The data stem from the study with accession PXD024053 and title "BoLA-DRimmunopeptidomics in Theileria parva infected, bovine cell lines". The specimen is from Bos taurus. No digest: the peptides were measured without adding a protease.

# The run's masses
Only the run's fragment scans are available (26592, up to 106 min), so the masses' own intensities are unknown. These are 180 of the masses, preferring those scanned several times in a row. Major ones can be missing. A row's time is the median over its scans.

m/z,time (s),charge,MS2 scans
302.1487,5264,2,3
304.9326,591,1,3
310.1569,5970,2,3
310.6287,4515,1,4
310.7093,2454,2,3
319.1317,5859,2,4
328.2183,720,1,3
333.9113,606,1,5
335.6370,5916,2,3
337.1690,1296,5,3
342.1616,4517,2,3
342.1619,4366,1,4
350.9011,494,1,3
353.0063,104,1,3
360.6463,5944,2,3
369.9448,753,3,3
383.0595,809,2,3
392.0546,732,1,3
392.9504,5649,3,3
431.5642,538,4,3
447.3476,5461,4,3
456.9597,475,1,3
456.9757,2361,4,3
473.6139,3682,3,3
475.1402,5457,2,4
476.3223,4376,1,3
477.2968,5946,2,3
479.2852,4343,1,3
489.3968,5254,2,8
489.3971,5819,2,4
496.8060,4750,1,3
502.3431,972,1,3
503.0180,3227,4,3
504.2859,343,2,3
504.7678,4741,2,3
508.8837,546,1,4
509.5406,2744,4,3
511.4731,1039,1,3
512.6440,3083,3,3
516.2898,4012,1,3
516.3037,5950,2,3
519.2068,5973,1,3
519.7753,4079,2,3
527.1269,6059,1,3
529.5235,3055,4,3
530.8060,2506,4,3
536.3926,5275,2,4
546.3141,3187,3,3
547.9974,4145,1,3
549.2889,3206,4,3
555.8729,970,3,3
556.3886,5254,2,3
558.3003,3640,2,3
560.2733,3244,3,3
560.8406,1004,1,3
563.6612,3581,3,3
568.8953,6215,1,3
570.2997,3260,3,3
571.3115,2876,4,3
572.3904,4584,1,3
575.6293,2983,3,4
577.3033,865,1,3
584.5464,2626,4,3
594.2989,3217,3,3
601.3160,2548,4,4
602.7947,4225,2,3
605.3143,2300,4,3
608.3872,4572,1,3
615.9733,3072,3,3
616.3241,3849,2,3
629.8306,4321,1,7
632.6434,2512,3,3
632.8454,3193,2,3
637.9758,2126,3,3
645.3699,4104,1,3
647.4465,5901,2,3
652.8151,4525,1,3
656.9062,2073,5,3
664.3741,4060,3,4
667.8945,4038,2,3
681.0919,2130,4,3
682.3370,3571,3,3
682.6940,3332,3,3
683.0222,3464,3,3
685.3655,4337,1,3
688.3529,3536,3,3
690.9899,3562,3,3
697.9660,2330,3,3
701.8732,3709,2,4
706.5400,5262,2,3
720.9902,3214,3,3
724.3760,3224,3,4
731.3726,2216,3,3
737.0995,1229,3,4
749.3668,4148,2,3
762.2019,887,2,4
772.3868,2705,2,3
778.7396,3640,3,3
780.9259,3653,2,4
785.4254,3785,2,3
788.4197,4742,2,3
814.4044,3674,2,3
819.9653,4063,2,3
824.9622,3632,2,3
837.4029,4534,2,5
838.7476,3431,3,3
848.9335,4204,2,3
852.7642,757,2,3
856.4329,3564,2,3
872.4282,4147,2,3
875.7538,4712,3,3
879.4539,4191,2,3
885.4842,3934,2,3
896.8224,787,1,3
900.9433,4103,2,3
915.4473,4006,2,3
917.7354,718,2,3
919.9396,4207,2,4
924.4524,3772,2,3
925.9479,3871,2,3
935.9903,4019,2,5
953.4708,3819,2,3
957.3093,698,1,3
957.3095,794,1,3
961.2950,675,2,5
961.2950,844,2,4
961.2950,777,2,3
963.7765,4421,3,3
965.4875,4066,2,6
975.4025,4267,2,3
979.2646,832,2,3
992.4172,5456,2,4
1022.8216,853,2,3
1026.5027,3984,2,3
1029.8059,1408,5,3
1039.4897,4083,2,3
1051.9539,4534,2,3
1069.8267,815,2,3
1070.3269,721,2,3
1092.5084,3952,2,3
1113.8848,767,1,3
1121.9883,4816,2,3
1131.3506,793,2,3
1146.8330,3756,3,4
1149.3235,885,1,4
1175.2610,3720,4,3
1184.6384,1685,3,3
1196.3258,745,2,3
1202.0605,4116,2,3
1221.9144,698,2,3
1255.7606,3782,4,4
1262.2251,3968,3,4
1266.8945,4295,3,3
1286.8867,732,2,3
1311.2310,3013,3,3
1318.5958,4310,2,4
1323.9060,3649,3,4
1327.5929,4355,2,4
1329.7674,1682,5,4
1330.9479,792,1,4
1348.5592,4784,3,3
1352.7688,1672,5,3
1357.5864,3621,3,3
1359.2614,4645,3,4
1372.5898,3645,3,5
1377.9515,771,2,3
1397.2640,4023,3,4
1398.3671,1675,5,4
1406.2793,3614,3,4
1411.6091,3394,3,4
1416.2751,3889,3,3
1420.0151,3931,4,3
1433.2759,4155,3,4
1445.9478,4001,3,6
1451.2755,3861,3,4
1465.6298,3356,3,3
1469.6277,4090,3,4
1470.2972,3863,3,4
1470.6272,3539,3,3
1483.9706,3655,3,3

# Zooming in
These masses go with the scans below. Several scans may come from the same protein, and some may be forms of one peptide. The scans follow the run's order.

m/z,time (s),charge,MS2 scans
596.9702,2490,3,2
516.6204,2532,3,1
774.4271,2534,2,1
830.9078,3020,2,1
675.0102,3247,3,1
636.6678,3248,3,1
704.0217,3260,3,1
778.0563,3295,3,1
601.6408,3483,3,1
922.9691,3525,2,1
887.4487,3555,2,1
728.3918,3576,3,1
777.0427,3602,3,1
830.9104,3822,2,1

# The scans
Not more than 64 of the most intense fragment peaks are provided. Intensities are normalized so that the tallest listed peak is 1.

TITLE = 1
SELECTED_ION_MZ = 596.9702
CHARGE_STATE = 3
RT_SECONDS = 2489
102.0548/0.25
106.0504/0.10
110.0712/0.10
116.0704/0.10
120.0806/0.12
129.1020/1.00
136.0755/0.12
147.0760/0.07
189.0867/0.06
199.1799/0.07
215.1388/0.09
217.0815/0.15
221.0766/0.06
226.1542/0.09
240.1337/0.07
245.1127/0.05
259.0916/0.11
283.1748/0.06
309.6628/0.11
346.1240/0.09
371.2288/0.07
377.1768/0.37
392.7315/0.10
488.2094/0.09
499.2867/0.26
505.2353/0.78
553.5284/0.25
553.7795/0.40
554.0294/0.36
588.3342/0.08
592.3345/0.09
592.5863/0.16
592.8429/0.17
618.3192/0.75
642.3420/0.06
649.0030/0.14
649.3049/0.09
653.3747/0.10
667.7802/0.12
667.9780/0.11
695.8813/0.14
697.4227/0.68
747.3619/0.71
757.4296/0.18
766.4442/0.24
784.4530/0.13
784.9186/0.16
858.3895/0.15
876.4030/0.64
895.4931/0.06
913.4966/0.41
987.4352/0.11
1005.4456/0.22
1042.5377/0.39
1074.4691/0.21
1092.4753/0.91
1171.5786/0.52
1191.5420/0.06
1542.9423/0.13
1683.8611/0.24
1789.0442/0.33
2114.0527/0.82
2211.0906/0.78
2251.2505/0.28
Best hit: KEIQVVSEEELQRDS
Match probability: 0.99
From: Golgi membrane protein 1 (GOLM1, A0AAA9SKW7)
Peak labels: 106.0504 y1, 221.0766 y2, 377.1768 y3, 505.2353 y4, 618.3192 y5, 309.6628 y5++, 747.3619 y6, 876.4030 y7, 1005.4456 y8, 1092.4753 y9, 1191.5420 y10, 371.2288 b3, 499.2867 b4, 697.4227 b6, 784.4530 b7, 392.7315 b7++, 913.4966 b8, 1042.5377 b9, 1171.5786 b10, 784.9186 b13++, 1683.8611 b14, 488.2094 y4-NH3, 858.3895 y7-H2O, 987.4352 y8-H2O, 1074.4691 y9-H2O, 240.1337 b2-H2O, 766.4442 b7-H2O, 895.4931 b8-H2O, 189.0867 internal SE-CO, 217.0815 internal SE, 259.0916 internal EE, 346.1240 internal SEE, 102.0548 imm E

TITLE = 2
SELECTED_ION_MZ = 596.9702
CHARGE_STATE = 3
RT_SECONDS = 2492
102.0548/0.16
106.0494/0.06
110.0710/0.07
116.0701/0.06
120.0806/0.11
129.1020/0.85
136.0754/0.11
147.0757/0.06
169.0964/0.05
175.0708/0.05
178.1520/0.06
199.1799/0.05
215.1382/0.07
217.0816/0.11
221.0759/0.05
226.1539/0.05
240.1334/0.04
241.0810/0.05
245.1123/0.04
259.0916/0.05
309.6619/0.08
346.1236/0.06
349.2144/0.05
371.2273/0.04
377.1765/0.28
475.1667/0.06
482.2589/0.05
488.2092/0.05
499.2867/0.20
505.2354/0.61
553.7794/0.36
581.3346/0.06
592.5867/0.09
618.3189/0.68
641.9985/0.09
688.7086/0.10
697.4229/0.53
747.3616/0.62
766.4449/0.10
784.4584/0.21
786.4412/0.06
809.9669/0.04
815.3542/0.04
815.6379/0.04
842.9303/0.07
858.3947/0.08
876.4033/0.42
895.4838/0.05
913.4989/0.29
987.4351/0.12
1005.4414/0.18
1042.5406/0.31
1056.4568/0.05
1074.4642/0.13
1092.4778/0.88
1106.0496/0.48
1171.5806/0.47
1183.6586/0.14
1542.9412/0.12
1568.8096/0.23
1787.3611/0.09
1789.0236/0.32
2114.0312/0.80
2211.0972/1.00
The same precursor as scan 1 and at about the same time. The peaks in common include that scan's y3, y4, y5, y5++, y6, y7, y8 and y9.
Best hit: KEIQVVSEEELQRDS
Match probability: 0.99
From: Golgi membrane protein 1 (GOLM1, A0AAA9SKW7)
Peak labels: 106.0494 y1, 221.0759 y2, 377.1765 y3, 505.2354 y4, 618.3189 y5, 309.6619 y5++, 747.3616 y6, 876.4033 y7, 1005.4414 y8, 1092.4778 y9, 371.2273 b3, 499.2867 b4, 697.4229 b6, 349.2144 b6++, 784.4584 b7, 913.4989 b8, 1042.5406 b9, 1171.5806 b10, 1568.8096 b13, 488.2092 y4-NH3, 858.3947 y7-H2O, 987.4351 y8-H2O, 1074.4642 y9-H2O, 240.1334 b2-H2O, 482.2589 b4-NH3, 766.4449 b7-H2O, 895.4838 b8-H2O, 217.0816 internal SE, 241.0810 internal EE-H2O, 259.0916 internal EE, 346.1236 internal SEE, 475.1667 internal SEEE, 102.0548 imm E

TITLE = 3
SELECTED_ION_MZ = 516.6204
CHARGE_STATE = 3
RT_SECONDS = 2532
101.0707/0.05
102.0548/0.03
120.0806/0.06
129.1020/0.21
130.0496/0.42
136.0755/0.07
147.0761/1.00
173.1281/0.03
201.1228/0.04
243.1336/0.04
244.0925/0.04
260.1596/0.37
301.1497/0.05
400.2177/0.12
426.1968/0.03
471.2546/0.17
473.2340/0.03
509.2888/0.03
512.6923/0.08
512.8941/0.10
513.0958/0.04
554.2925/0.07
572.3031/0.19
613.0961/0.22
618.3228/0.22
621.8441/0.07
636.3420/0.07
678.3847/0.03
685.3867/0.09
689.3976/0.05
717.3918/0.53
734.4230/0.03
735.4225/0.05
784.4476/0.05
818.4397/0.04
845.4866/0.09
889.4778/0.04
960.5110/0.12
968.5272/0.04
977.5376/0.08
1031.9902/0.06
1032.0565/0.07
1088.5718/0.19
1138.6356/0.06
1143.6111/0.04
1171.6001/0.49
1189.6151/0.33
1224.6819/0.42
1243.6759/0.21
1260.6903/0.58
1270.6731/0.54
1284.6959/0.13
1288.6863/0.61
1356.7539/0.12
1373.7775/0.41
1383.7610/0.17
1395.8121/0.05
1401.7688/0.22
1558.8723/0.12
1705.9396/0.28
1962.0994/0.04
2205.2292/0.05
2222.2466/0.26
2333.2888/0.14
Best hit: KGDVAFVKDQTVIQ
Match probability: 0.99
From: Serotransferrin (TF, Q29443)
Peak labels: 147.0761 y1, 260.1596 y2, 301.1497 b3, 400.2177 b4, 471.2546 b5, 618.3228 b6, 717.3918 b7, 845.4866 b8, 960.5110 b9, 1088.5718 b10, 1189.6151 b11, 1288.6863 b12, 1401.7688 b13, 130.0496 y1-NH3, 243.1336 y2-NH3, 1171.6001 b11-H2O, 1270.6731 b12-H2O, 1383.7610 b13-H2O, 689.3976 a7, 1260.6903 a12, 1373.7775 a13, 173.1281 internal TV-CO, 201.1228 internal TV, 244.0925 internal DQ, 473.2340 internal KDQT, 101.0707 imm Q, 120.0806 imm F

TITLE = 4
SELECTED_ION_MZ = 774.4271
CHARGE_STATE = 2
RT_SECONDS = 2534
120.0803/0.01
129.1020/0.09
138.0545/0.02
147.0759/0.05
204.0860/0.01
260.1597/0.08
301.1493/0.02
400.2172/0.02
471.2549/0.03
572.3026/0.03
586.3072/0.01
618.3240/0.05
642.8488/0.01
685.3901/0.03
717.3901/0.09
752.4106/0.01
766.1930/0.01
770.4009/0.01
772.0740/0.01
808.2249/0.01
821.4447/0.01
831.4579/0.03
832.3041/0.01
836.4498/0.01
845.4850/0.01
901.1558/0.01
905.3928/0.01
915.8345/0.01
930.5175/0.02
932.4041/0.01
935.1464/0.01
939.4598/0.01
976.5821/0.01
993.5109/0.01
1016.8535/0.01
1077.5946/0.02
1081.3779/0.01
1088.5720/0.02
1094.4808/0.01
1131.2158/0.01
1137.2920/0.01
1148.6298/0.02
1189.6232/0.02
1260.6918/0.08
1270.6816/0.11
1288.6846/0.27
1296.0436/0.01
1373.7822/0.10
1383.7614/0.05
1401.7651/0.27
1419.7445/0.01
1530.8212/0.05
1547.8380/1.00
Same neutral mass as scan 3, at another charge and at about the same time. Recurring here: scan 3's b7, b8, b10, b11, b12, b13, y1 and y2.
Best hit: KGDVAFVKDQTVIQ
Match probability: 0.99
From: Serotransferrin (TF, Q29443)
Peak labels: 147.0759 y1, 260.1597 y2, 831.4579 y7, 930.5175 y8, 1077.5946 y9, 1148.6298 y10, 1419.7445 y13, 301.1493 b3, 400.2172 b4, 471.2549 b5, 618.3240 b6, 717.3901 b7, 845.4850 b8, 1088.5720 b10, 1189.6232 b11, 1288.6846 b12, 1401.7651 b13, 586.3072 b11-H2O++, 1270.6816 b12-H2O, 1383.7614 b13-H2O, 1260.6918 a12, 1373.7822 a13, 1547.8380 precursor, 120.0803 imm F

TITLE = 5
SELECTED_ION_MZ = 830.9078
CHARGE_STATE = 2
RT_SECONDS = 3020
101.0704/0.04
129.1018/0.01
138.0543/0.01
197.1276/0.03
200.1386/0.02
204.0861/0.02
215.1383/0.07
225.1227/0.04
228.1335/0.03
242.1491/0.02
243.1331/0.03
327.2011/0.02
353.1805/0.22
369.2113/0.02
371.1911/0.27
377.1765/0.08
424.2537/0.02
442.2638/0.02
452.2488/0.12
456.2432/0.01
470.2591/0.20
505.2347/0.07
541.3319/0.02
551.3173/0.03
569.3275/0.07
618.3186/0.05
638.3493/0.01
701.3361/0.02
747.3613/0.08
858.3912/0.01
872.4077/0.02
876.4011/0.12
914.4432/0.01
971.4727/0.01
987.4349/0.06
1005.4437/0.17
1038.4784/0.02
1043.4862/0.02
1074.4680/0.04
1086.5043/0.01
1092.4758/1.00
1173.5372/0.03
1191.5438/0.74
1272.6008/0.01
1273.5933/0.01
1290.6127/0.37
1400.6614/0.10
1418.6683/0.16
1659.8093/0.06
Compared with scan 1, this peptide measures about 128.09 Da lighter. Recurring here: scan 1's y3, y4, y5, y6, y7, y8, y9 and y10. Moved by the same mass: that scan's b4 to 371.1911 (b3 here), b6 to 569.3275 (b5 here), b9 to 914.4432 (b8 here), b10 to 1043.4862 (b9 here).
Best hit: EIQVVSEEELQRDS
Match probability: 0.99
From: Golgi membrane protein 1 (GOLM1, A0AAA9SKW7)
Peak labels: 377.1765 y3, 505.2347 y4, 618.3186 y5, 747.3613 y6, 876.4011 y7, 1005.4437 y8, 1092.4758 y9, 1191.5438 y10, 1290.6127 y11, 1418.6683 y12, 243.1331 b2, 371.1911 b3, 470.2591 b4, 569.3275 b5, 914.4432 b8, 1043.4862 b9, 858.3912 y7-H2O, 987.4349 y8-H2O, 1074.4680 y9-H2O, 1173.5372 y10-H2O, 1272.6008 y11-H2O, 1273.5933 y11-NH3, 1400.6614 y12-H2O, 225.1227 b2-H2O, 353.1805 b3-H2O, 452.2488 b4-H2O, 551.3173 b5-H2O, 638.3493 b6-H2O, 215.1383 a2, 442.2638 a4, 541.3319 a5, 200.1386 internal QV-CO, 228.1335 internal QV, 242.1491 internal IQ, 327.2011 internal QVV, 101.0704 imm Q

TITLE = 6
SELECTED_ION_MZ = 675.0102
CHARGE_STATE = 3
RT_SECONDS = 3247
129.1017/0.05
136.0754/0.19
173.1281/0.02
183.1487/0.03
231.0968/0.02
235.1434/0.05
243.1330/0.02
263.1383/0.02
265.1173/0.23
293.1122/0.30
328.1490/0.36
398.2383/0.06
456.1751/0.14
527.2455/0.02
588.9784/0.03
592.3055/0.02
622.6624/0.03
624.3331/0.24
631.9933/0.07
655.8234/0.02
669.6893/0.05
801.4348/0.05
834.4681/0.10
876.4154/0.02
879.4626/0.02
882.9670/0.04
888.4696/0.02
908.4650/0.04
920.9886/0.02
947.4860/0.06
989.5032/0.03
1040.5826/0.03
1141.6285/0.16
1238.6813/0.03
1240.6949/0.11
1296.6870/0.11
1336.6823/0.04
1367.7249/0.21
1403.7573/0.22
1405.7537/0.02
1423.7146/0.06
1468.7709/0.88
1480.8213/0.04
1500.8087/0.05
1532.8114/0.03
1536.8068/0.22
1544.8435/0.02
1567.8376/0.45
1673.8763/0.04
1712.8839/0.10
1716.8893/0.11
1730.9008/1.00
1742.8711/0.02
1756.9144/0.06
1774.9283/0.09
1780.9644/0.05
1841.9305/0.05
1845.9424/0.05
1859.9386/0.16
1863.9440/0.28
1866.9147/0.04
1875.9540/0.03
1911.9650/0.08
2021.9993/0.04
Best hit: YEYVTALQNLRESKPPD
Match probability: 0.99
From: Serotransferrin (TF, Q29443)
Peak labels: 231.0968 y2, 328.1490 y3, 592.3055 y10++, 1296.6870 y11, 1367.7249 y12, 1468.7709 y13, 1567.8376 y14, 1730.9008 y15, 1859.9386 y16, 293.1122 b2, 456.1751 b3, 263.1383 y5-H2O++, 1712.8839 y15-H2O, 1841.9305 y16-H2O, 265.1173 a2, 136.0754 imm Y

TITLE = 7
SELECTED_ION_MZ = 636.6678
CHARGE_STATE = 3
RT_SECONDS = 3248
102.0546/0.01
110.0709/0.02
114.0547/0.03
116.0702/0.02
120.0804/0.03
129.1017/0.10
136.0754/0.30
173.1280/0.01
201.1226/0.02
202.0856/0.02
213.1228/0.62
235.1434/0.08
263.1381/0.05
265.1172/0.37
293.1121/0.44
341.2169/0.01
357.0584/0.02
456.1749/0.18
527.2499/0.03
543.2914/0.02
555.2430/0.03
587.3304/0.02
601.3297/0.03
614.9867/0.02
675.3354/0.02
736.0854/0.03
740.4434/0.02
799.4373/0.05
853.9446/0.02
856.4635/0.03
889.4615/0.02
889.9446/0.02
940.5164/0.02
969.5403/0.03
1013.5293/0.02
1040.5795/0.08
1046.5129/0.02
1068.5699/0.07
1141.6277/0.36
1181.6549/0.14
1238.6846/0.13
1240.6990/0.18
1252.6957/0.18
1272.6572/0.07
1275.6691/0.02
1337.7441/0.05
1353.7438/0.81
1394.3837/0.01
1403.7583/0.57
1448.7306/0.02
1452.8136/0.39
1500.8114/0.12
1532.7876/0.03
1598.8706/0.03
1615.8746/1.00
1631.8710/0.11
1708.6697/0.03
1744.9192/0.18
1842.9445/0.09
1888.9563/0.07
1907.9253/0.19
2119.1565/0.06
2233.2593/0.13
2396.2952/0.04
Against scan 6, this peptide measures about 115.03 Da lighter. The peaks in common include scan 6's b2 and b3. Moved by the same mass: scan 6's y2 to 116.0702 (y1 here), y3 to 213.1228 (y2 here), y11 to 1181.6549 (y10 here), y12 to 1252.6957 (y11 here), y13 to 1353.7438 (y12 here).
Best hit: YEYVTALQNLRESKPP
Match probability: 0.99
From: Serotransferrin (TF, Q29443)
Peak labels: 116.0702 y1, 213.1228 y2, 341.2169 y3, 940.5164 y8, 1068.5699 y9, 1181.6549 y10, 1252.6957 y11, 1353.7438 y12, 1452.8136 y13, 1615.8746 y14, 1744.9192 y15, 293.1121 b2, 456.1749 b3, 555.2430 b4, 799.4373 y14-H2O++, 265.1172 a2, 527.2499 a4, 173.1280 internal VT-CO, 201.1226 internal VT, 235.1434 internal YV-CO, 263.1381 internal YV, 102.0546 imm E, 136.0754 imm Y

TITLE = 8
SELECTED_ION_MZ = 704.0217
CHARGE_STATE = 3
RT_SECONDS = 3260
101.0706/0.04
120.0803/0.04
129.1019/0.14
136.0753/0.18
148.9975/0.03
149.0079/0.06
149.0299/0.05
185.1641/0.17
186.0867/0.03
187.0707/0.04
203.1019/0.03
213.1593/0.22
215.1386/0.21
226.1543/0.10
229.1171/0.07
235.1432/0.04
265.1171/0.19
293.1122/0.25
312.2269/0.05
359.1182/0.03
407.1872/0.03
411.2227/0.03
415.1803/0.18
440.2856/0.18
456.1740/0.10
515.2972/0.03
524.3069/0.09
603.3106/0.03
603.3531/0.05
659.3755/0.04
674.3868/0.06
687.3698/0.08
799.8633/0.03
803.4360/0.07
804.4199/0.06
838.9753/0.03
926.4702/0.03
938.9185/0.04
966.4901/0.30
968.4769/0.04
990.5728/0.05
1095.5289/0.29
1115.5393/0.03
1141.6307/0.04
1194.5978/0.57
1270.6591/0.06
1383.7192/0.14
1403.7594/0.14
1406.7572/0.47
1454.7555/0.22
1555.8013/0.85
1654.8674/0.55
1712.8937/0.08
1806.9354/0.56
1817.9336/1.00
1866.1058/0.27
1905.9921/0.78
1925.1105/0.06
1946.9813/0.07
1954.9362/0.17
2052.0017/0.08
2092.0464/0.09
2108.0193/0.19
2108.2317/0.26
Relative to scan 6, this peptide measures about 87.03 Da heavier. Shared peaks include that scan's b2 and b3. Moved by the same mass: scan 6's y3 to 415.1803 (y4 here), y11 to 1383.7192 (y12 here), y12 to 1454.7555 (y13 here), y13 to 1555.8013 (y14 here), y14 to 1654.8674 (y15 here).
Best hit: YEYVTALQNLRESKPPDS
Match probability: 0.99
From: Serotransferrin (TF, Q29443)
Peak labels: 415.1803 y4, 1383.7192 y12, 1454.7555 y13, 1555.8013 y14, 1654.8674 y15, 1817.9336 y16, 1946.9813 y17, 293.1122 b2, 456.1740 b3, 968.4769 b8, 265.1171 a2, 101.0706 imm Q, 136.0753 imm Y
Apparently also in the isolation window: LVVEYEAYPKPV, charge 2, m/z 703.88; its peaks: 213.1593 b2, 215.1386 y2, 312.2269 b3, 440.2856 y4, 674.3868 y6, 966.4901 y8, 1095.5289 y9, 1194.5978 y10

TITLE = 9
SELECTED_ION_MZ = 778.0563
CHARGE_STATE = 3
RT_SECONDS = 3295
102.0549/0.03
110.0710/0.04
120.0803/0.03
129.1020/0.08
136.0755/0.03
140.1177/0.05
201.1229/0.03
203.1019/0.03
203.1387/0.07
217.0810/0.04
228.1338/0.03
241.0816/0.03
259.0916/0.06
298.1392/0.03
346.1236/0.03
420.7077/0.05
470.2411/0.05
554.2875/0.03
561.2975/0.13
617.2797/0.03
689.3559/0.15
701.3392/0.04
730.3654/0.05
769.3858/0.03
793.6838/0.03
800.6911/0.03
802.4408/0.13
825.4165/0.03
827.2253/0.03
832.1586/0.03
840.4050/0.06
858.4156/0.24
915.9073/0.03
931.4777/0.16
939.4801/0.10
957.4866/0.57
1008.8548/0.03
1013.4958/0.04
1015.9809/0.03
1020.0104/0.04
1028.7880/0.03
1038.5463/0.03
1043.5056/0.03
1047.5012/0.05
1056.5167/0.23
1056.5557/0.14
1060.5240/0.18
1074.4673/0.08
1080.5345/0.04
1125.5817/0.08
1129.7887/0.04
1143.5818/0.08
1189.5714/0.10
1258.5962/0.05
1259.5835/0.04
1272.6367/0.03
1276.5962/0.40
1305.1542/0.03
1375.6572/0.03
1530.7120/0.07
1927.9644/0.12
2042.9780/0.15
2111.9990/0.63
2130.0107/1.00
Best hit: EETKEIQVVSEEELQRDSLA
Match probability: 0.99
From: Golgi membrane protein 1 (GOLM1, A0AAA9SKW7)
Peak labels: 203.1387 y2, 561.2975 y5, 689.3559 y6, 802.4408 y7, 931.4777 y8, 1060.5240 y9, 1189.5714 y10, 1276.5962 y11, 1375.6572 y12, 259.0916 b2, 617.2797 b5, 730.3654 b6, 858.4156 b7, 957.4866 b8, 1056.5557 b9, 1143.5818 b10, 1272.6367 b11, 701.3392 b12++, 1530.7120 b13, 1927.9644 b16, 2042.9780 b17, 2130.0107 b18, 1043.5056 y9-NH3, 1258.5962 y11-H2O, 1259.5835 y11-NH3, 241.0816 b2-H2O, 840.4050 b7-H2O, 420.7077 b7-H2O++, 939.4801 b8-H2O, 470.2411 b8-H2O++, 1038.5463 b9-H2O, 1125.5817 b10-H2O, 2111.9990 b18-H2O, 1056.5167 b18-H2O++, 102.0549 a1, 201.1229 internal SL, 217.0810 internal SE, 228.1338 internal QV, 346.1236 internal SEE

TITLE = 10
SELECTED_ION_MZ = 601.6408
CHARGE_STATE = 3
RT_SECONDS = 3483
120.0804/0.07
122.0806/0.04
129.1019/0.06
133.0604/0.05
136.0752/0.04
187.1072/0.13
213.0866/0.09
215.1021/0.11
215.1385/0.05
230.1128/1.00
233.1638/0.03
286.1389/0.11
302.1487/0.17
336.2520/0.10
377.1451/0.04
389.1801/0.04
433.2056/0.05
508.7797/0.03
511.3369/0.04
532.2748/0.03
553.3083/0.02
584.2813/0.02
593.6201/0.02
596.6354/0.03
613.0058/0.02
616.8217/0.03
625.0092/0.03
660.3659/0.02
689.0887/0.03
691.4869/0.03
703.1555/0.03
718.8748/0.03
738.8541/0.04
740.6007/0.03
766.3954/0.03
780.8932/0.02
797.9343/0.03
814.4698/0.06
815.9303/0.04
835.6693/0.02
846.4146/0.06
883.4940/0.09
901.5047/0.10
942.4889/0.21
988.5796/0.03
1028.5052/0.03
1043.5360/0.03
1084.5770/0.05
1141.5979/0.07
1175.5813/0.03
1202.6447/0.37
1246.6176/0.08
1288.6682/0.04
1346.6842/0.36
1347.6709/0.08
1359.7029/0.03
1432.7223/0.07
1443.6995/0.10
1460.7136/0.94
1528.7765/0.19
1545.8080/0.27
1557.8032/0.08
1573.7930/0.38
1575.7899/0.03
Best hit: DVAFVKHSTVFDNLPN
Match probability: 0.99
From: Serotransferrin (TF, Q29443)
Peak labels: 133.0604 y1, 230.1128 y2, 215.1021 b2, 286.1389 b3, 433.2056 b4, 532.2748 b5, 660.3659 b6, 1084.5770 b10, 1460.7136 b13, 1573.7930 b14, 213.0866 y2-NH3, 187.1072 a2, 1432.7223 a13, 1545.8080 a14, 377.1451 internal FDN, 120.0804 imm F

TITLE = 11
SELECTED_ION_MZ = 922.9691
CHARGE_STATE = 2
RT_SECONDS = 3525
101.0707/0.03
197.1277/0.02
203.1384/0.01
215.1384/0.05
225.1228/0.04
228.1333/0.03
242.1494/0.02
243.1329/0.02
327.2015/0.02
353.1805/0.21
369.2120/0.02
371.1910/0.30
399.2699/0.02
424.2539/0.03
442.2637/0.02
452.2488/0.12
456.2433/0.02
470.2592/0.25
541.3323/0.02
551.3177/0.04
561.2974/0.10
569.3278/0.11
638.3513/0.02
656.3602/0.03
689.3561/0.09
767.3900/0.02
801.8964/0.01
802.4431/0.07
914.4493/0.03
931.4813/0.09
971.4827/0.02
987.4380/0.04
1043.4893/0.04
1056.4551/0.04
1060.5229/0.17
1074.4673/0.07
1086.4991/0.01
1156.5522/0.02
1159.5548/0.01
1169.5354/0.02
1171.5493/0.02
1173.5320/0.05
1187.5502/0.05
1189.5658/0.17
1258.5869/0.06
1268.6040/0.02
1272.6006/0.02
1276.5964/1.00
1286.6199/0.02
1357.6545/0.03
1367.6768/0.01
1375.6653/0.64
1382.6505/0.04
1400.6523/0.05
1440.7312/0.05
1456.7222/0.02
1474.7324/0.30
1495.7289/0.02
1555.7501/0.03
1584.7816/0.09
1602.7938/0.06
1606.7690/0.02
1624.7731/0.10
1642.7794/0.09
Relative to scan 5, this peptide measures about 184.12 Da heavier. The peaks in common include that scan's b2, b3, b4, b5, b8 and b9. Shifted by that mass: that scan's y3 to 561.2974 (y5 here), y4 to 689.3561 (y6 here), y5 to 802.4431 (y7 here), y6 to 931.4813 (y8 here), y7 to 1060.5229 (y9 here).
Best hit: EIQVVSEEELQRDSLA
Match probability: 0.99
From: Golgi membrane protein 1 (GOLM1, A0AAA9SKW7)
Peak labels: 203.1384 y2, 561.2974 y5, 689.3561 y6, 802.4431 y7, 931.4813 y8, 1060.5229 y9, 1189.5658 y10, 1276.5964 y11, 1375.6653 y12, 1474.7324 y13, 1602.7938 y14, 801.8964 y14++, 243.1329 b2, 371.1910 b3, 470.2592 b4, 569.3278 b5, 656.3602 b6, 914.4493 b8, 1043.4893 b9, 1440.7312 b12, 1555.7501 b13, 1642.7794 b14, 1171.5493 y10-H2O, 1258.5869 y11-H2O, 1357.6545 y12-H2O, 1456.7222 y13-H2O, 1584.7816 y14-H2O, 225.1228 b2-H2O, 353.1805 b3-H2O, 452.2488 b4-H2O, 551.3177 b5-H2O, 638.3513 b6-H2O, 767.3900 b7-H2O, 1624.7731 b14-H2O, 215.1384 a2, 442.2637 a4, 541.3323 a5, 228.1333 internal QV, 242.1494 internal IQ, 327.2015 internal QVV, 101.0707 imm Q

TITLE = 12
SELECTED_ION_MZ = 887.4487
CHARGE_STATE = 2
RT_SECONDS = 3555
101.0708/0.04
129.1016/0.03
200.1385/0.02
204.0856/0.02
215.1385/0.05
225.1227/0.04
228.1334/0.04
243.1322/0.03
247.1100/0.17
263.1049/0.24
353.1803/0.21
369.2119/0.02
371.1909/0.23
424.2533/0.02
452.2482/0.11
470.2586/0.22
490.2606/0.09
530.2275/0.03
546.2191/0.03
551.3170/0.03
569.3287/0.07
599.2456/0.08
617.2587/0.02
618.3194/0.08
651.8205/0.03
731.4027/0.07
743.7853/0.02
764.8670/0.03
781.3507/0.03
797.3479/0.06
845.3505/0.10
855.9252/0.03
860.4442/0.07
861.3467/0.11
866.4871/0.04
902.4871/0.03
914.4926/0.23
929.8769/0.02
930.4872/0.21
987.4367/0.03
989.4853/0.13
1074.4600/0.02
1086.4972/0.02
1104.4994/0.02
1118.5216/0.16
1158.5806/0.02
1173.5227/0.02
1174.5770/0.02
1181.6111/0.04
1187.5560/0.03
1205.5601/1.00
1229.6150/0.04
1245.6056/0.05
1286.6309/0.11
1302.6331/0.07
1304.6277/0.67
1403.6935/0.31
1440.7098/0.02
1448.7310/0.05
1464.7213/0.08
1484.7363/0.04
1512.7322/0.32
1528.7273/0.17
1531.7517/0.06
Against scan 11, the neutral mass is about 71.04 Da lighter. Recurring here: scan 11's b2, b3, b4 and b5. Shifted by that mass: that scan's y5 to 490.2606 (y4 here), y6 to 618.3194 (y5 here), y7 to 731.4027 (y6 here), y8 to 860.4442 (y7 here), y9 to 989.4853 (y8 here).
Best hit: EIQVVSEEELQRDSL
Match probability: 0.99
From: Golgi membrane protein 1 (GOLM1, A0AAA9SKW7)
Peak labels: 490.2606 y4, 618.3194 y5, 731.4027 y6, 860.4442 y7, 989.4853 y8, 1118.5216 y9, 1205.5601 y10, 1304.6277 y11, 1403.6935 y12, 1531.7517 y13, 243.1322 b2, 371.1909 b3, 470.2586 b4, 569.3287 b5, 1187.5560 y10-H2O, 225.1227 b2-H2O, 353.1803 b3-H2O, 452.2482 b4-H2O, 551.3170 b5-H2O, 215.1385 a2, 200.1385 internal QV-CO, 228.1334 internal QV, 101.0708 imm Q

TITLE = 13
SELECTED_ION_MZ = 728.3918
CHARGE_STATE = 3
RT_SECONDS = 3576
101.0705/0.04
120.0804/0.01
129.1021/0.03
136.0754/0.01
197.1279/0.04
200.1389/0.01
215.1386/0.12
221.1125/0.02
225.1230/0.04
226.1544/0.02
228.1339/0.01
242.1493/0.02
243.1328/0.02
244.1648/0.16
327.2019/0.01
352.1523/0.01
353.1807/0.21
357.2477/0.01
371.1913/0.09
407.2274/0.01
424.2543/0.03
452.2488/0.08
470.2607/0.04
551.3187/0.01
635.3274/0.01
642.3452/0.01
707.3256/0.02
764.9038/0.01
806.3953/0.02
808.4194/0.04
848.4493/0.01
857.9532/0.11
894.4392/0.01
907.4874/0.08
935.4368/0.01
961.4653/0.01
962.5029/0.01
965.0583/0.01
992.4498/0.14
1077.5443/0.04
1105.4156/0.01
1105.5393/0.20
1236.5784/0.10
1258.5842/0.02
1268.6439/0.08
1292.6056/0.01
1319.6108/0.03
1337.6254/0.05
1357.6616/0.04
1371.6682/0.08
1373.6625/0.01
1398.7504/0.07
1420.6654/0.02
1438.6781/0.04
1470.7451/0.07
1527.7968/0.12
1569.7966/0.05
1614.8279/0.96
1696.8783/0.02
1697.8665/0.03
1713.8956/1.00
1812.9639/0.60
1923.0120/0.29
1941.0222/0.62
Compared with scan 11, this peptide measures about 338.23 Da heavier. Shared peaks include that scan's b2, b3 and b4. Shifted by that mass: scan 11's y9 to 1398.7504 (y12 here), y10 to 1527.7968 (y13 here), y11 to 1614.8279 (y14 here), y12 to 1713.8956 (y15 here), y13 to 1812.9639 (y16 here).
Best hit: EIQVVSEEELQRDSLALPK
Match probability: 0.90
From: Golgi membrane protein 1 (GOLM1, A0AAA9SKW7)
Peak labels: 244.1648 y2, 357.2477 y3, 1398.7504 y12, 1527.7968 y13, 1614.8279 y14, 1713.8956 y15, 1812.9639 y16, 1941.0222 y17, 243.1328 b2, 371.1913 b3, 470.2607 b4, 129.1021 y1-H2O, 226.1544 y2-H2O, 1696.8783 y15-NH3, 848.4493 y15-H2O++, 1923.0120 y17-H2O, 962.5029 y17-NH3++, 225.1230 b2-H2O, 353.1807 b3-H2O, 452.2488 b4-H2O, 551.3187 b5-H2O, 215.1386 a2, 200.1389 internal QV-CO, 228.1339 internal QV, 242.1493 internal IQ, 327.2019 internal QVV, 101.0705 imm Q
Apparently also in the isolation window: HDHFGIVEGLMTT, charge 2, m/z 728.85; its peaks: 221.1125 y2, 352.1523 y3, 707.3256 b6, 806.3953 b7, 935.4368 b8, 992.4498 b9, 1105.5393 b10, 1236.5784 b11, 1337.6254 b12

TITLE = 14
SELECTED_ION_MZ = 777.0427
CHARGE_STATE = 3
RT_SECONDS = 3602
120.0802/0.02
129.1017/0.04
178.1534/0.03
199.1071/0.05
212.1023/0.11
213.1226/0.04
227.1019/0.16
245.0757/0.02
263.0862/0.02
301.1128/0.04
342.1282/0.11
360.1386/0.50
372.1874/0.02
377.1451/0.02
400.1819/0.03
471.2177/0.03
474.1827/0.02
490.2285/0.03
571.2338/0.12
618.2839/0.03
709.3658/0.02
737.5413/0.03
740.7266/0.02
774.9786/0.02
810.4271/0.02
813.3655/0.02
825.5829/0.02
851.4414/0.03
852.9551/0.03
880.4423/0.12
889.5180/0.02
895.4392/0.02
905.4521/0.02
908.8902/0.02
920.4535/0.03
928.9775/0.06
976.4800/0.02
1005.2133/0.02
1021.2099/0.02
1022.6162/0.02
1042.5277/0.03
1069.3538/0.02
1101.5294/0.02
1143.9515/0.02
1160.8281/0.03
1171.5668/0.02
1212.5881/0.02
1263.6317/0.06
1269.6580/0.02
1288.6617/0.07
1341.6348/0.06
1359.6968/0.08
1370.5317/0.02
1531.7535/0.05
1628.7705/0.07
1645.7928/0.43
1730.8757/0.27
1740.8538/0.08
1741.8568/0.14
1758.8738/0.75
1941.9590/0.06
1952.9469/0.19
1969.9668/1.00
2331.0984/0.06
Best hit: GAGDVAFVKHSTVFDNLPNPED
Match probability: 0.99
From: Serotransferrin (TF, Q29443)
Peak labels: 263.0862 y2, 360.1386 y3, 474.1827 y4, 571.2338 y5, 301.1128 b4, 400.1819 b5, 471.2177 b6, 618.2839 b7, 1269.6580 b13, 1531.7535 b15, 1645.7928 b16, 1758.8738 b17, 1969.9668 b19, 245.0757 y2-H2O, 342.1282 y3-H2O, 1628.7705 b16-NH3, 1740.8538 b17-H2O, 1741.8568 b17-NH3, 1952.9469 b19-NH3, 976.4800 b19-H2O++, 372.1874 a5, 1730.8757 a17, 199.1071 internal PE-CO, 212.1023 internal PN, 227.1019 internal PE, 377.1451 internal FDN, 490.2285 internal FDNL, 120.0802 imm F

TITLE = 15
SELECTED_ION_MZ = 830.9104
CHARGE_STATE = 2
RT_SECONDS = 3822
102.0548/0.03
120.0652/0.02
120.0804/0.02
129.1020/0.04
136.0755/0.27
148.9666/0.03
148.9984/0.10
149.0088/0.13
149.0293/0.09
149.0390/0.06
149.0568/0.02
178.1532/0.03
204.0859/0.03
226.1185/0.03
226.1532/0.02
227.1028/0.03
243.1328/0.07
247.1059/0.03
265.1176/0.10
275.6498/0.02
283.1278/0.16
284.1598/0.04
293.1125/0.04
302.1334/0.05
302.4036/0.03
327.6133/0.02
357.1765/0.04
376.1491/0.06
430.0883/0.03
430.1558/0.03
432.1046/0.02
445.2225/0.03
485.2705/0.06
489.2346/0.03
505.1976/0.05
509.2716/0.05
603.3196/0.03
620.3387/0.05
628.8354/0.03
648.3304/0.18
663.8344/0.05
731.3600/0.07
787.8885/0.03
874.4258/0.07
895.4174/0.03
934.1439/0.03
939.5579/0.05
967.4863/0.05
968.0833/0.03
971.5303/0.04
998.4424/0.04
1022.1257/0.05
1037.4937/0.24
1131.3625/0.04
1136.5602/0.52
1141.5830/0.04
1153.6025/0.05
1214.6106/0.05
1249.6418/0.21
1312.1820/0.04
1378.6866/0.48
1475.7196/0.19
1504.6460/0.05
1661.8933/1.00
Best hit: KDQIYPEYVIEYT
Match probability: 0.99
From: Zinc finger CCCH-type containing, antiviral 1 (ZC3HAV1, E1BCF8)
Peak labels: 120.0652 y1, 283.1278 y2, 485.2705 b4, 648.3304 b5, 874.4258 b7, 1037.4937 b8, 1136.5602 b9, 1249.6418 b10, 1378.6866 b11, 102.0548 y1-H2O, 265.1176 y2-H2O, 226.1185 b2-H2O, 227.1028 b2-NH3, 620.3387 a5, 243.1328 internal IE, 293.1125 internal EY, 357.1765 internal DQI, 489.2346 internal PEYV, 731.3600 internal PEYVIE, 136.0755 imm Y

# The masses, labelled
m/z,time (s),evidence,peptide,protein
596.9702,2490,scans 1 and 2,KEIQVVSEEELQRDS,GOLM1
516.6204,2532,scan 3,KGDVAFVKDQTVIQ,TF
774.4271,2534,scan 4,KGDVAFVKDQTVIQ,TF
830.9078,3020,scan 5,EIQVVSEEELQRDS,GOLM1
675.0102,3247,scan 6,YEYVTALQNLRESKPPD,TF
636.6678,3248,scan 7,YEYVTALQNLRESKPP,TF
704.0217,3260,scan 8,YEYVTALQNLRESKPPDS,TF
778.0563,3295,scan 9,EETKEIQVVSEEELQRDSLA,GOLM1
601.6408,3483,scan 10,DVAFVKHSTVFDNLPN,TF
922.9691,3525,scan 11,EIQVVSEEELQRDSLA,GOLM1
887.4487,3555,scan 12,EIQVVSEEELQRDSL,GOLM1
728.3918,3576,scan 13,EIQVVSEEELQRDSLALPK,GOLM1
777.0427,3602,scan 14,GAGDVAFVKHSTVFDNLPNPED,TF
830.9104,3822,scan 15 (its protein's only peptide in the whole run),KDQIYPEYVIEYT,ZC3HAV1 (rests on one peptide)

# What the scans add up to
- Scans 1, 2, 5, 9, 11, 12 and 13: 6 peptides of Golgi membrane protein 1 (GOLM1, A0AAA9SKW7). These scans cover residues 323-345 of its 475 residues.
- Scans 3, 4, 6, 7, 8, 10 and 14: 6 peptides of Serotransferrin (TF, Q29443). These scans cover residues 221-242, 340-357 and 553-566 of its 704 residues.